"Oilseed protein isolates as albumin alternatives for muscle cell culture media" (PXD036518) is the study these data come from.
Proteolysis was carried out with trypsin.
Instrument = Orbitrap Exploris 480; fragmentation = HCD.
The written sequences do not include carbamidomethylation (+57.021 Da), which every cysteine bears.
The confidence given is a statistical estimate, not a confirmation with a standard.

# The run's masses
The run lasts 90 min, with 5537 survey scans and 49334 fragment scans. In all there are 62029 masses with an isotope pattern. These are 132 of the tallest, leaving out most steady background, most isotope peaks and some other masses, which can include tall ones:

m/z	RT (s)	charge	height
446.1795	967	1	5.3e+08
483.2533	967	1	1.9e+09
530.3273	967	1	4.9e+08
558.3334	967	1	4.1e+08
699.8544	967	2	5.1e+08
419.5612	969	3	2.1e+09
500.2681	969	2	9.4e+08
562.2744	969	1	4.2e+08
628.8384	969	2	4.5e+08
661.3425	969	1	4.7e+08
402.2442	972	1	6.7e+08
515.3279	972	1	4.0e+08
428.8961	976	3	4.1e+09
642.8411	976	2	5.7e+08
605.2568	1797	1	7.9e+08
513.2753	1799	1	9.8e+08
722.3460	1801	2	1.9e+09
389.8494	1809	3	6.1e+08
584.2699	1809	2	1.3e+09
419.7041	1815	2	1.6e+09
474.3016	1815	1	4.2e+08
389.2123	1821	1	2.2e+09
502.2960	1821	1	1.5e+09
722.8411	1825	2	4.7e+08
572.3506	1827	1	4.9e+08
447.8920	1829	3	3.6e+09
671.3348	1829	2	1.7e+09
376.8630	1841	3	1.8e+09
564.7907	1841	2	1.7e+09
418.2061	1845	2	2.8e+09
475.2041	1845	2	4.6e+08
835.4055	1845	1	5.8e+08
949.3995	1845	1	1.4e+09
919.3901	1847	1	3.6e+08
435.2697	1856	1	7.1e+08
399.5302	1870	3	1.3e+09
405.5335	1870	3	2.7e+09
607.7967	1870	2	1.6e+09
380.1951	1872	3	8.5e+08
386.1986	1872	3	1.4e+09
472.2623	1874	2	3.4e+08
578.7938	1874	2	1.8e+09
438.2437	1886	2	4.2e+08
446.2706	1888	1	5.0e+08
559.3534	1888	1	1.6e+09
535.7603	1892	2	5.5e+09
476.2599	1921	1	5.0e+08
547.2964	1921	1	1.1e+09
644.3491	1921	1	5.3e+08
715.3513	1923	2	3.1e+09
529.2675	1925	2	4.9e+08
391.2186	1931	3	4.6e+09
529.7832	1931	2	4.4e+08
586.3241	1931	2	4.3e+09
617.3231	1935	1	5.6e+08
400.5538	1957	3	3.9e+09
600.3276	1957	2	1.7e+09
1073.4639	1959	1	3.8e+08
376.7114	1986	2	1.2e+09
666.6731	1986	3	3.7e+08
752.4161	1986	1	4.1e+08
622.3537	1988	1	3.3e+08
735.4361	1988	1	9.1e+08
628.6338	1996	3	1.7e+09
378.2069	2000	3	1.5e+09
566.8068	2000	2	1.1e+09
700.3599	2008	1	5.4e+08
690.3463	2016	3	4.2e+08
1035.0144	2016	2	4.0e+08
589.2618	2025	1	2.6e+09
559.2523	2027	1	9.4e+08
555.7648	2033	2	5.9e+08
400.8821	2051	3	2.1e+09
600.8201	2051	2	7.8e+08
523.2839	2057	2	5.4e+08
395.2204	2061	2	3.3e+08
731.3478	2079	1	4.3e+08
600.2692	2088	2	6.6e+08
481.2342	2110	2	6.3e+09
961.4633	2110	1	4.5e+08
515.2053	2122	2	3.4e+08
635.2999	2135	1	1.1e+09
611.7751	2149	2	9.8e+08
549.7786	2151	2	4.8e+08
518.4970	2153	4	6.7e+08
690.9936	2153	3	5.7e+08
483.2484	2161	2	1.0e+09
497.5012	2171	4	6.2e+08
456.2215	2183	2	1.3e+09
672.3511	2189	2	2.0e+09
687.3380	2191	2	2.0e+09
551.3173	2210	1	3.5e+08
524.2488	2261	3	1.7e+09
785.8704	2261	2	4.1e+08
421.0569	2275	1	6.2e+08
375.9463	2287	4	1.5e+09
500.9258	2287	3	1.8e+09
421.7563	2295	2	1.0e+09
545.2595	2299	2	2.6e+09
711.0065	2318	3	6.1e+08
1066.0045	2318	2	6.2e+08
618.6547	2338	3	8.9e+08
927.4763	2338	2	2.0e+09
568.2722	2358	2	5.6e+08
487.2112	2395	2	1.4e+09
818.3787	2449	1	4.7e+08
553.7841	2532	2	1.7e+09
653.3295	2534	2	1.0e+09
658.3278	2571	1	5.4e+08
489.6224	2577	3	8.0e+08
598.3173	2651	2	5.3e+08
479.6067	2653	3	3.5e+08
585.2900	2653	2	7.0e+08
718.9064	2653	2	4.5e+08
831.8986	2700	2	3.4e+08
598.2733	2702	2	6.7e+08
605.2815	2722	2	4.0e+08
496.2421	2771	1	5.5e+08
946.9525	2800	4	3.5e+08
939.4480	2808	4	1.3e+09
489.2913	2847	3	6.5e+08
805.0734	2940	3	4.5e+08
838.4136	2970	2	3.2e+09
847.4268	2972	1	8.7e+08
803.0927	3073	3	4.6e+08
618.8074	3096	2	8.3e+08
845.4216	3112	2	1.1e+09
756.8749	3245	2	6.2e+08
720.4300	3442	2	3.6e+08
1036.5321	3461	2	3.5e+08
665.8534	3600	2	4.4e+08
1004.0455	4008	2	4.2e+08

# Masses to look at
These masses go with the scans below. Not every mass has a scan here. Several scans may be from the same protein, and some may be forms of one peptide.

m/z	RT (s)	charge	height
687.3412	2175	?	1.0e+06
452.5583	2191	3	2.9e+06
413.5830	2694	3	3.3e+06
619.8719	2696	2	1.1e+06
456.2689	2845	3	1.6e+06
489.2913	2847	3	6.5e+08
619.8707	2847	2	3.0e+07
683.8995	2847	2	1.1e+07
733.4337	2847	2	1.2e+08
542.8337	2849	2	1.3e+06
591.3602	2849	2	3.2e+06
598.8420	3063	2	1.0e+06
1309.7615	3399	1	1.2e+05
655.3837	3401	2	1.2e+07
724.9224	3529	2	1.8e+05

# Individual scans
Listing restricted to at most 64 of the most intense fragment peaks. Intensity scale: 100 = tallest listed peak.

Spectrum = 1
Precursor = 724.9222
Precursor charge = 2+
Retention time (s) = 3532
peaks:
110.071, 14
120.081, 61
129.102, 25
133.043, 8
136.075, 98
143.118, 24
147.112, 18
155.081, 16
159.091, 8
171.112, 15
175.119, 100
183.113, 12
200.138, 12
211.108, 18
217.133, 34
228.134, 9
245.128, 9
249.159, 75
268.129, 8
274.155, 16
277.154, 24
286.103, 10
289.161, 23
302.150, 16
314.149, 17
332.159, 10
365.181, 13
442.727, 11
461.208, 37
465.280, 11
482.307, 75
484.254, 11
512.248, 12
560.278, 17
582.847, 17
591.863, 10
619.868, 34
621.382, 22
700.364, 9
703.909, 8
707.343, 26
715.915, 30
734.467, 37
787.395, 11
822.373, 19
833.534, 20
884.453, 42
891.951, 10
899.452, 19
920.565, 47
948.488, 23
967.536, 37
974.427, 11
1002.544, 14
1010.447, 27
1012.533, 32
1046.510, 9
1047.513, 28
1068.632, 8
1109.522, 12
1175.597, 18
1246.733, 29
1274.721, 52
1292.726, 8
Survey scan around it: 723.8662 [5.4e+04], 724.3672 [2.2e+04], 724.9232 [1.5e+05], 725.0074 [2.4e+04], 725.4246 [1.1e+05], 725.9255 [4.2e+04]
Suggested sequence: VQ(-nh3)GPFSVIRPPLR
Chance of being right: 0.70
Peak annotations: immonium F at 120.081, y1 at 175.119, a2 at 183.113, b2 at 211.108, b3 at 268.129, internal-GPF at 302.150, internal-PFS-H2O at 314.149, internal-PFS at 332.159, b4 at 365.181, y4-NH3 at 465.280, y4 at 482.307, a5 at 484.254, b5 at 512.248, y10-NH3^2 at 582.847, y11^2 at 619.868, y5-NH3 at 621.382, parent-H2O^2 at 715.915, y6-NH3 at 734.467, y7-NH3 at 833.534, y8-NH3 at 920.565, b9 at 967.536, a12 at 1246.733, b12 at 1274.721

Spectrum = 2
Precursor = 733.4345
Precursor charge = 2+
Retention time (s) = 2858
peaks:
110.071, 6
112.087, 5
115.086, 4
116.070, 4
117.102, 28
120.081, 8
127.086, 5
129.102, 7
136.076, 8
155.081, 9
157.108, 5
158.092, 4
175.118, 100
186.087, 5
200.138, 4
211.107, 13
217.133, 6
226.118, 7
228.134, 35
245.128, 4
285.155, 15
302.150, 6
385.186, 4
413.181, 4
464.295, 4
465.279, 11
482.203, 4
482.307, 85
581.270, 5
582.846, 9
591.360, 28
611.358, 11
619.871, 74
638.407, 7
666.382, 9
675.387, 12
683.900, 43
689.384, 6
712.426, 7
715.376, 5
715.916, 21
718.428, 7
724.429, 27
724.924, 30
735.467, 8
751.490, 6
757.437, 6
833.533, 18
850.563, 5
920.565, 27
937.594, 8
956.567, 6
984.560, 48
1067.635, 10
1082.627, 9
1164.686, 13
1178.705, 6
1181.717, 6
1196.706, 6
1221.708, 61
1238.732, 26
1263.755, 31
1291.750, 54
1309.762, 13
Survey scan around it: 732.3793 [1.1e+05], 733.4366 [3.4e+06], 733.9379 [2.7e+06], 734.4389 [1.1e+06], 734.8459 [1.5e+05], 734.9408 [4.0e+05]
Suggested sequence: VQGPFSVIRPPLR
Chance of being right: 0.99
Peak annotations: immonium R-NH3 at 112.087, immonium F at 120.081, internal-GP-CO at 127.086, internal-GP at 155.081, y1-H2O at 157.108, y1-NH3 at 158.092, y1 at 175.118, internal-QG at 186.087, a2 at 200.138, b2-NH3 at 211.107, internal-PF-CO at 217.133, b2 at 228.134, internal-PF at 245.128, b3 at 285.155, internal-GPF at 302.150, y4-H2O at 464.295, y4-NH3 at 465.279, y4 at 482.307, y10-NH3^2 at 582.846, y10^2 at 591.360, y11-NH3^2 at 611.358, y11^2 at 619.871, y5 at 638.407, y12-NH3^2 at 675.387, y12^2 at 683.900, b7 at 715.376, parent-H2O^2 at 724.429, parent-NH3^2 at 724.924, y6 at 751.490, y7-NH3 at 833.533, y7 at 850.563, y8-NH3 at 920.565, y8 at 937.594, a9 at 956.567, b9 at 984.560, y9-NH3 at 1067.635, y10-NH3 at 1164.686, y10 at 1181.717, y11-NH3 at 1221.708, y11 at 1238.732, a12 at 1263.755, b12 at 1291.750

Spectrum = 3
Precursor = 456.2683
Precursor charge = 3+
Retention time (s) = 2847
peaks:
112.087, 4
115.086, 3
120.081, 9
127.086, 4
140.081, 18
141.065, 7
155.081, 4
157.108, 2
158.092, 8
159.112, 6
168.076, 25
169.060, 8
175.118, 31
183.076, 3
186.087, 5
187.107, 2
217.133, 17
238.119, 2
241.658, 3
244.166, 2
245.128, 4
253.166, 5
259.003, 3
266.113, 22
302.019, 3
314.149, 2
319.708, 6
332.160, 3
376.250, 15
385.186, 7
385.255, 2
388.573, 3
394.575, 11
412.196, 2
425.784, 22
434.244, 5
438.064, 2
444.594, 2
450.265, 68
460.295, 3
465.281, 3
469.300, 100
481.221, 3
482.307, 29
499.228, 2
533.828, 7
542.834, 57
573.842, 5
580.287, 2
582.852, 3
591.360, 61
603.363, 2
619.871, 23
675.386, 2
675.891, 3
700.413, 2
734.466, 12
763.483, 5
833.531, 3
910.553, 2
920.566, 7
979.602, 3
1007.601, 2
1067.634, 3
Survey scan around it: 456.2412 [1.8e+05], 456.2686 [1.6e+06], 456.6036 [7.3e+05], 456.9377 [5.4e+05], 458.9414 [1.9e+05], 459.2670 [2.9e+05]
Compared with scan 2, this peptide measures about 99.07 Da lighter. The peaks in common include scan 2's y1, y4, y10^2 and y11^2. Shifted by that mass: scan 2's b3 to 186.087 (b2 here).
Suggested sequence: QGPFSVIRPPLR
Chance of being right: 0.99
Peak annotations: immonium R-NH3 at 112.087, immonium F at 120.081, internal-GP-CO at 127.086, internal-GP at 155.081, y1-H2O at 157.108, a2 at 158.092, internal-SV-CO at 159.112, b2-H2O at 168.076, b2-NH3 at 169.060, y1 at 175.118, b2 at 186.087, internal-SV at 187.107, internal-PF-CO at 217.133, y4^2 at 241.658, internal-PF at 245.128, b3-NH3 at 266.113, internal-PFS-H2O at 314.149, y5^2 at 319.708, internal-PFS at 332.160, y6^2 at 376.250, y3 at 385.255, y10^3 at 394.575, b4-H2O at 412.196, y7^2 at 425.784, b8-H2O^2 at 434.244, parent-H2O^3 at 450.265, y8-H2O^2 at 460.295, y4-NH3 at 465.281, y8^2 at 469.300, y4 at 482.307, b5-H2O at 499.228, y9-H2O^2 at 533.828, y9^2 at 542.834, y10-NH3^2 at 582.852, y10^2 at 591.360, y11^2 at 619.871, internal-PFSVIR at 700.413, y6-NH3 at 734.466, y7-NH3 at 833.531, y8-NH3 at 920.566, y9-NH3 at 1067.634

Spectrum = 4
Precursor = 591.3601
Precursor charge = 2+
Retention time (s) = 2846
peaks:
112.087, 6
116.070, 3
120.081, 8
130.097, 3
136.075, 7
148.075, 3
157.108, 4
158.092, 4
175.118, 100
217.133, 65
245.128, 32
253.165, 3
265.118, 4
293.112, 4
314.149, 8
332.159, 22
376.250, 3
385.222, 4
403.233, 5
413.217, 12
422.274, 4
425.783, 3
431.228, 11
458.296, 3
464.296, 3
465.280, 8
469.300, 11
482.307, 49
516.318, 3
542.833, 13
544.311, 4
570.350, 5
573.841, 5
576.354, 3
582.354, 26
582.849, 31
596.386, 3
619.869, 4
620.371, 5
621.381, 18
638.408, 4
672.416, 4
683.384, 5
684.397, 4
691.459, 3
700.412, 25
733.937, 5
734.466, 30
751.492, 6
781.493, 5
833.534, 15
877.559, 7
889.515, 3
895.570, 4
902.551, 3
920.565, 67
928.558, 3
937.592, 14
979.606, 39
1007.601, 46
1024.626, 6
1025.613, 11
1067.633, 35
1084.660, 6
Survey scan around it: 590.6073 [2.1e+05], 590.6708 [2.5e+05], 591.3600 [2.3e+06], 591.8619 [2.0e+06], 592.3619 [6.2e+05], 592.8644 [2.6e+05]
Compared with scan 3, this peptide measures about 185.08 Da lighter. Recurring here: that scan's y1, y4, y6^2, y7^2, y8^2 and y9^2.
Suggested sequence: PFSVIRPPLR
Chance of being right: 0.99
Peak annotations: immonium R-NH3 at 112.087, immonium F at 120.081, y1-H2O at 157.108, y1-NH3 at 158.092, y1 at 175.118, a2 at 217.133, b2 at 245.128, b3-H2O at 314.149, b3 at 332.159, y6^2 at 376.250, a4 at 403.233, b4-H2O at 413.217, y7^2 at 425.783, b4 at 431.228, y4-H2O at 464.296, y4-NH3 at 465.280, y8^2 at 469.300, y4 at 482.307, a5 at 516.318, y9^2 at 542.833, b5 at 544.311, parent-H2O^2 at 582.354, parent-NH3^2 at 582.849, y5-NH3 at 621.381, y5 at 638.408, a6 at 672.416, b6-NH3 at 683.384, b6 at 700.412, y6-NH3 at 734.466, y6 at 751.492, y7-NH3 at 833.534, y8-NH3 at 920.565, y8 at 937.592, a9 at 979.606, b9 at 1007.601, y9-NH3 at 1067.633, y9 at 1084.660

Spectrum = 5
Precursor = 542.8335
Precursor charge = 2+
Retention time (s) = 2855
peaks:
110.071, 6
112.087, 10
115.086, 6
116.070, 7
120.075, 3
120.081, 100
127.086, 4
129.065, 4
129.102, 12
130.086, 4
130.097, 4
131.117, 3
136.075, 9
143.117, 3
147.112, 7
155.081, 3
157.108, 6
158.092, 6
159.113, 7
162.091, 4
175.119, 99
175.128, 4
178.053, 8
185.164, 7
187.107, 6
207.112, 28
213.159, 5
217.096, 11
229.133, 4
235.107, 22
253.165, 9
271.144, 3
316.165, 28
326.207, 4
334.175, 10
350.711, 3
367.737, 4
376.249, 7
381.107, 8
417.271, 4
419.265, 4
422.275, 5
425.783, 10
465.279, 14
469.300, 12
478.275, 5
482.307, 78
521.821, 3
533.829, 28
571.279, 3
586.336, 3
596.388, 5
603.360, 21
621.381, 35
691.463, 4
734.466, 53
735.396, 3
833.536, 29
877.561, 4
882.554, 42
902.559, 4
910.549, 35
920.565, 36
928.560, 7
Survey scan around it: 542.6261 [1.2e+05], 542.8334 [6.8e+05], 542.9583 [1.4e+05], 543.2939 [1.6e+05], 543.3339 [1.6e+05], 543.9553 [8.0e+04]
Relative to scan 4, this peptide measures about 97.05 Da lighter. The two peak together, so the shorter may have broken off the longer in the ion source. The peaks in common include scan 4's y1, y4, y6^2, y7^2 and y8^2. Moved by the same mass: scan 4's b3 to 235.107 (b2 here), b4 to 334.175 (b3 here), b6 to 603.360 (b5 here), b9 to 910.549 (b8 here).
Suggested sequence: FSVIRPPLR
Chance of being right: 0.99
Peak annotations: immonium R-NH3 at 112.087, immonium F at 120.081, y1-H2O at 157.108, y1-NH3 at 158.092, internal-SV-CO at 159.113, y1 at 175.119, internal-VI-CO at 185.164, internal-SV at 187.107, a2 at 207.112, internal-VI at 213.159, b2-H2O at 217.096, b2 at 235.107, b3-H2O at 316.165, b3 at 334.175, b6^2 at 350.711, y6-NH3^2 at 367.737, y6^2 at 376.249, y7-NH3^2 at 417.271, y7^2 at 425.783, y4-NH3 at 465.279, y8^2 at 469.300, y4 at 482.307, parent-H2O^2 at 533.829, b5-NH3 at 586.336, b5 at 603.360, y5-NH3 at 621.381, y6-NH3 at 734.466, y7-NH3 at 833.536, a8 at 882.554, b8 at 910.549, y8-NH3 at 920.565

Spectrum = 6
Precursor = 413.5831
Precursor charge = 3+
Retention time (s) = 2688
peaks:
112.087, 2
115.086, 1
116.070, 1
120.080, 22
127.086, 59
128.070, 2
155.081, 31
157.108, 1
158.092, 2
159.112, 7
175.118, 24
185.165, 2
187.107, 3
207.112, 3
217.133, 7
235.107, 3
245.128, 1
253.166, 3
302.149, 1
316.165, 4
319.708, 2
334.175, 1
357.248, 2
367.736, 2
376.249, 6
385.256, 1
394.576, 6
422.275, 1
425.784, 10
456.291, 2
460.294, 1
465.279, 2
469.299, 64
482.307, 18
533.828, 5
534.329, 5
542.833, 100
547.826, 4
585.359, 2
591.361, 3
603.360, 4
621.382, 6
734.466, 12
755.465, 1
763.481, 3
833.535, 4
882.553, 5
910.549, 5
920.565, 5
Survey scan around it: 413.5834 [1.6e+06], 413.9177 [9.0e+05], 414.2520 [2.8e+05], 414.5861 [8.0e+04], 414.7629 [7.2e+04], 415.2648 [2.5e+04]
Compared with scan 4, the neutral mass is about 57.02 Da heavier. The peaks in common include scan 4's y1, y4, y6^2, y7^2, y8^2 and y9^2. Moved by the same mass: scan 4's b2 to 302.149 (b3 here).
Suggested sequence: GPFSVIRPPLR
Chance of being right: 0.99
Peak annotations: immonium R-NH3 at 112.087, immonium F at 120.080, a2 at 127.086, b2 at 155.081, y1-H2O at 157.108, y1-NH3 at 158.092, internal-SV-CO at 159.112, y1 at 175.118, internal-SV at 187.107, internal-FS-CO at 207.112, internal-PF-CO at 217.133, internal-FS at 235.107, internal-PF at 245.128, b3 at 302.149, internal-FSV-H2O at 316.165, y5^2 at 319.708, internal-FSV at 334.175, y6-NH3^2 at 367.736, y6^2 at 376.249, y3 at 385.256, y10^3 at 394.576, y7^2 at 425.784, internal-SVIR at 456.291, y8-H2O^2 at 460.294, y4-NH3 at 465.279, y8^2 at 469.299, y4 at 482.307, y9-H2O^2 at 533.828, y9-H2O^2+i at 534.329, y9^2 at 542.833, y10^2 at 591.361, y5-NH3 at 621.382, y6-NH3 at 734.466, y7-NH3 at 833.535, y8-NH3 at 920.565

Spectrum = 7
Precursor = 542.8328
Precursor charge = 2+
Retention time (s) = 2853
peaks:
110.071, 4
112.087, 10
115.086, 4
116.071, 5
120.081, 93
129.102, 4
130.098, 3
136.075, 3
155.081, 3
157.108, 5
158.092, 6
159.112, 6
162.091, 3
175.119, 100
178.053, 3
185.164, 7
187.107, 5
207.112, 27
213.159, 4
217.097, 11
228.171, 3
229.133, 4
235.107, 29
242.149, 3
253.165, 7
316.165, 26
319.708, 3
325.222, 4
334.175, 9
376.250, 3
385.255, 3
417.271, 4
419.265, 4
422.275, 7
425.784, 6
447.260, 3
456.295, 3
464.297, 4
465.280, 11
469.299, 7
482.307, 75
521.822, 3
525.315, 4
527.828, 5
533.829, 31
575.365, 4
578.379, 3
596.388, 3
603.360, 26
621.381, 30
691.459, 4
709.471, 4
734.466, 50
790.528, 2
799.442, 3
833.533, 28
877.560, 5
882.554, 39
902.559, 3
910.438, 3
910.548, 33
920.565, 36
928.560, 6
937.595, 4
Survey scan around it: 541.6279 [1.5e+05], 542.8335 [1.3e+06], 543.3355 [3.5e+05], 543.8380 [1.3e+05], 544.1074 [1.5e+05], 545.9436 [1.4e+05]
The same precursor as scan 5 and at about the same time. Shared peaks include that scan's b3, b5, b8, y1, y4, y6^2, y7^2 and y8^2.
Suggested sequence: FSVIRPPLR
Chance of being right: 0.99
Peak annotations: immonium R-NH3 at 112.087, immonium F at 120.081, y1-H2O at 157.108, y1-NH3 at 158.092, internal-SV-CO at 159.112, y1 at 175.119, internal-VI-CO at 185.164, internal-SV at 187.107, a2 at 207.112, internal-VI at 213.159, b2-H2O at 217.097, b2 at 235.107, b3-H2O at 316.165, y5^2 at 319.708, b3 at 334.175, y6^2 at 376.250, y3 at 385.255, y7-NH3^2 at 417.271, a4 at 419.265, y7^2 at 425.784, b4 at 447.260, internal-SVIR at 456.295, y4-H2O at 464.297, y4-NH3 at 465.280, y8^2 at 469.299, y4 at 482.307, parent-H2O^2 at 533.829, a5 at 575.365, b5 at 603.360, y5-NH3 at 621.381, y6-NH3 at 734.466, y7-NH3 at 833.533, a8 at 882.554, b8 at 910.548, y8-NH3 at 920.565, y8 at 937.595

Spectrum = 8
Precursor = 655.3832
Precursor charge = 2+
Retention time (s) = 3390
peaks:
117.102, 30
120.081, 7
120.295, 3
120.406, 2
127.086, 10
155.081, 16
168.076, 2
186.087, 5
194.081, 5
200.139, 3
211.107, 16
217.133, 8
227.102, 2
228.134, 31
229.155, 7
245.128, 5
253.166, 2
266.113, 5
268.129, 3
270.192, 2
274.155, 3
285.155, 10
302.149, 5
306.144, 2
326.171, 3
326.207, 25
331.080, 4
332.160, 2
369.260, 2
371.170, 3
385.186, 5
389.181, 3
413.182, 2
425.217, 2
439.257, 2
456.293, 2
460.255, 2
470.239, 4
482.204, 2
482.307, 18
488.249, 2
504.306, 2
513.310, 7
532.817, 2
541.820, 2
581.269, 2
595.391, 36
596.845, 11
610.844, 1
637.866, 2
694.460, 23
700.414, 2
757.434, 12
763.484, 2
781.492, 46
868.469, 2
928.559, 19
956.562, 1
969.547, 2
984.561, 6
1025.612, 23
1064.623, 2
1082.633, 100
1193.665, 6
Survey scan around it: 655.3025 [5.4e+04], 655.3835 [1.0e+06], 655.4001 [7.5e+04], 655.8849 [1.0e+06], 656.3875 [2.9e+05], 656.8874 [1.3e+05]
Relative to scan 2, the neutral mass is about 156.10 Da lighter. The peaks in common include that scan's b2, b3 and b9. Shifted by that mass: scan 2's y4 to 326.207 (y3 here), y5 to 482.307 (y4 here), y6 to 595.391 (y5 here), y7 to 694.460 (y6 here), y8 to 781.492 (y7 here).
Suggested sequence: VQGPFSVIRPPL
Chance of being right: 0.99
Peak annotations: immonium F at 120.081, internal-GP-CO at 127.086, internal-GP at 155.081, internal-QG at 186.087, a2 at 200.139, b2-NH3 at 211.107, internal-PF-CO at 217.133, b2 at 228.134, y2 at 229.155, internal-PF at 245.128, b3-NH3 at 268.129, internal-IR at 270.192, b3 at 285.155, internal-GPF at 302.149, y3 at 326.207, internal-PFS at 332.160, internal-VIR at 369.260, internal-GPFS at 389.181, internal-SVIR at 456.293, y4 at 482.307, y9-H2O^2 at 504.306, y9^2 at 513.310, y10-H2O^2 at 532.817, y10^2 at 541.820, y5 at 595.391, y11-H2O^2 at 596.845, y6 at 694.460, internal-PFSVIR at 700.414, y7-H2O at 763.484, y7 at 781.492, y8 at 928.559, a9 at 956.562, b9 at 984.561, y9 at 1025.612, y10-H2O at 1064.623, y10 at 1082.633, y11-NH3 at 1193.665

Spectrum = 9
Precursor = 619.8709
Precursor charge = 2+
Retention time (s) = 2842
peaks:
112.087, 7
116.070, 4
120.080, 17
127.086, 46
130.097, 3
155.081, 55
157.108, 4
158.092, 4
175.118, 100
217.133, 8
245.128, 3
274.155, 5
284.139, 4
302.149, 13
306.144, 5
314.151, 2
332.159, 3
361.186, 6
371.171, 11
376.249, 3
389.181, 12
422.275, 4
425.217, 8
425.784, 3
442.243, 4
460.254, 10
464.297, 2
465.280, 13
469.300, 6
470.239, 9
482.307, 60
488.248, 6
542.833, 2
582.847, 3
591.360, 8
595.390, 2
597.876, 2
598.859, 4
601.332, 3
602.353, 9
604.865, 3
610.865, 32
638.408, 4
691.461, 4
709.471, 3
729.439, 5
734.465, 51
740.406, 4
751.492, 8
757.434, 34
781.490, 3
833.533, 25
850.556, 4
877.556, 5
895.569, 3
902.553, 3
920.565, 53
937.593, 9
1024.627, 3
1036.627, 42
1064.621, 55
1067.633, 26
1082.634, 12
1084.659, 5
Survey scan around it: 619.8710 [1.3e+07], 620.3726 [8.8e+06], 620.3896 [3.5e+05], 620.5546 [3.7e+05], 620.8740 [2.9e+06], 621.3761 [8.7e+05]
The same neutral mass as scan 6, in a different charge state, but 3 min later. Shared peaks include that scan's b3, y1, y4, y6^2, y7^2, y8^2, y9^2 and y10^2.
Suggested sequence: GPFSVIRPPLR
Chance of being right: 0.99
Peak annotations: immonium R-NH3 at 112.087, immonium F at 120.080, a2 at 127.086, b2 at 155.081, y1-H2O at 157.108, y1-NH3 at 158.092, y1 at 175.118, internal-PF-CO at 217.133, internal-PF at 245.128, a3 at 274.155, b3-H2O at 284.139, b3 at 302.149, internal-PFS-H2O at 314.151, internal-PFS at 332.159, a4 at 361.186, b4-H2O at 371.171, y6^2 at 376.249, b4 at 389.181, y7^2 at 425.784, a5 at 460.254, y4-H2O at 464.297, y4-NH3 at 465.280, y8^2 at 469.300, b5-H2O at 470.239, y4 at 482.307, b5 at 488.248, y9^2 at 542.833, y10-NH3^2 at 582.847, y10^2 at 591.360, b6 at 601.332, parent-H2O^2 at 610.865, y5 at 638.408, a7 at 729.439, y6-NH3 at 734.465, b7-NH3 at 740.406, y6 at 751.492, b7 at 757.434, y7-NH3 at 833.533, y7 at 850.556, y8-NH3 at 920.565, y8 at 937.593, a10 at 1036.627, b10 at 1064.621, y9-NH3 at 1067.633, y9 at 1084.659

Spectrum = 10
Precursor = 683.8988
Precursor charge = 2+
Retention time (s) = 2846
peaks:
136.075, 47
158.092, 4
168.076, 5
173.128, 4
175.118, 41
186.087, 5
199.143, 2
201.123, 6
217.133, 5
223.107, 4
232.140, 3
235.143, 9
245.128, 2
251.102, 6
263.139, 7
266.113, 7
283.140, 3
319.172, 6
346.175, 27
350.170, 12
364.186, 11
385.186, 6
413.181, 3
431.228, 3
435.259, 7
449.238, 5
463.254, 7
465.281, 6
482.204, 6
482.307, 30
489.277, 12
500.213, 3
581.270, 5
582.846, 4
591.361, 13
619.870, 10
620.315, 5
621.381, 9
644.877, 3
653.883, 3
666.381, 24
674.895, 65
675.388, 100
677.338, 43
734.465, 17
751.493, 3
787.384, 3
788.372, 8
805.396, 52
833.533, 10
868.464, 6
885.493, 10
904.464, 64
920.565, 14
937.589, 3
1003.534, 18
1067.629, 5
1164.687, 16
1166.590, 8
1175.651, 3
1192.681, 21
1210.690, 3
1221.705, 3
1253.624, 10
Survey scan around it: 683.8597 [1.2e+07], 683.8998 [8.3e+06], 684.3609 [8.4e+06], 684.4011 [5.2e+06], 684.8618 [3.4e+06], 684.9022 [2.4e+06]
Same neutral mass as scan 3, at another charge and at about the same time. The peaks in common include scan 3's b2, y1, y4, y10^2 and y11^2.
Suggested sequence: QGPFSVIRPPLR
Chance of being right: 0.99
Peak annotations: a2 at 158.092, b2-H2O at 168.076, y1 at 175.118, b2 at 186.087, internal-PF-CO at 217.133, internal-PF at 245.128, b3-NH3 at 266.113, b3 at 283.140, b4-NH3 at 413.181, internal-PFSV at 431.228, y4-NH3 at 465.281, y4 at 482.307, b5-NH3 at 500.213, y10-NH3^2 at 582.846, y10^2 at 591.361, y11^2 at 619.870, y5-NH3 at 621.381, parent-H2O^2 at 674.895, parent-NH3^2 at 675.388, y6-NH3 at 734.465, y6 at 751.493, y7-NH3 at 833.533, b8-NH3 at 868.464, b8 at 885.493, y8-NH3 at 920.565, y8 at 937.589, y9-NH3 at 1067.629, y10-NH3 at 1164.687, b11-NH3 at 1175.651, b11 at 1192.681, y11-NH3 at 1221.705

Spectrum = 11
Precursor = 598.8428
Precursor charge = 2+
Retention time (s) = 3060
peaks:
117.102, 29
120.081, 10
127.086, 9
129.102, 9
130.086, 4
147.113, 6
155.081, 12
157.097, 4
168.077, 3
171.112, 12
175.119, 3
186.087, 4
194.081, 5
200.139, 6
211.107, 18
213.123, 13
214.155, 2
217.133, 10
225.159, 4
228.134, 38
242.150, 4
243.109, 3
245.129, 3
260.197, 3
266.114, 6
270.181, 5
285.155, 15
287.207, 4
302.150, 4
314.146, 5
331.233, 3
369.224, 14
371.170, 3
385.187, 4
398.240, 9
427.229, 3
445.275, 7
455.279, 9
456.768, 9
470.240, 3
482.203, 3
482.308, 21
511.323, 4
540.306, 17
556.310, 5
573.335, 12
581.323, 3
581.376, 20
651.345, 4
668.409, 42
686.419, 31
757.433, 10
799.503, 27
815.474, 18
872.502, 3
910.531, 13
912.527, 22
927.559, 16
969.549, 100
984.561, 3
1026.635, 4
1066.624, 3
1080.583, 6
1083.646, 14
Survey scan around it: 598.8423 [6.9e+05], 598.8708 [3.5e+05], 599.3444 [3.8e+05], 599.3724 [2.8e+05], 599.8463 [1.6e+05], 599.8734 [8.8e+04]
Against scan 8, the neutral mass is about 113.08 Da lighter. The peaks in common include that scan's b2, b3 and b9. Shifted by that mass: that scan's y3 to 213.123 (y2 here), y4 to 369.224 (y3 here), y5 to 482.308 (y4 here), y6 to 581.376 (y5 here), y7 to 668.409 (y6 here).
Suggested sequence: VQGPFSVIRPP
Chance of being right: 0.99
Peak annotations: immonium F at 120.081, internal-GP-CO at 127.086, internal-GP at 155.081, internal-QG at 186.087, a2 at 200.139, b2-NH3 at 211.107, y2 at 213.123, internal-PF-CO at 217.133, b2 at 228.134, internal-PF at 245.129, b3 at 285.155, internal-GPF at 302.150, y3 at 369.224, y8^2 at 456.768, y4 at 482.308, y10-H2O^2 at 540.306, y5 at 581.376, y6 at 668.409, y7 at 815.474, y8 at 912.527, y9 at 969.549, b9 at 984.561, y10-NH3 at 1080.583

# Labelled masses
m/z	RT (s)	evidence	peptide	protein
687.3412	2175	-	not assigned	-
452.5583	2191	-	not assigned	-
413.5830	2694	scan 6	GPFSVIRPPLR	CRUA (or a close relative)
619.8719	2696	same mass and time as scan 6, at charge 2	GPFSVIRPPLR	CRUA (or a close relative)
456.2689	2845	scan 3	QGPFSVIRPPLR	CRUA (or a close relative)
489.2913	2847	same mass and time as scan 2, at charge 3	VQGPFSVIRPPLR	CRUA (or a close relative)
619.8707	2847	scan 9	GPFSVIRPPLR	CRUA (or a close relative)
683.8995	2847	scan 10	QGPFSVIRPPLR	CRUA (or a close relative)
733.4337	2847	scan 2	VQGPFSVIRPPLR	CRUA (or a close relative)
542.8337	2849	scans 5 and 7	FSVIRPPLR	CRUA (or a close relative)
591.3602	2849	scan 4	PFSVIRPPLR	CRUA (or a close relative)
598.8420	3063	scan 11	VQGPFSVIRPP	CRUA (or a close relative)
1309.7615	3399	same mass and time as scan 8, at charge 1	VQGPFSVIRPPL	CRUA (or a close relative)
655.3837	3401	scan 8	VQGPFSVIRPPL	CRUA (or a close relative)
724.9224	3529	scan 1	VQ(-nh3)GPFSVIRPPLR (uncertain)	CRUA (or a close relative), if the peptide is right

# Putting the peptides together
- Scans 2, 3, 4, 5, 6, 7, 8, 9, 10 and 11: 7 peptides of Cruciferin (CRUA, P11090). These scans cover residues 277-289 of its 488 residues. Each could also come from a close relative. Scan 1 may belong here too.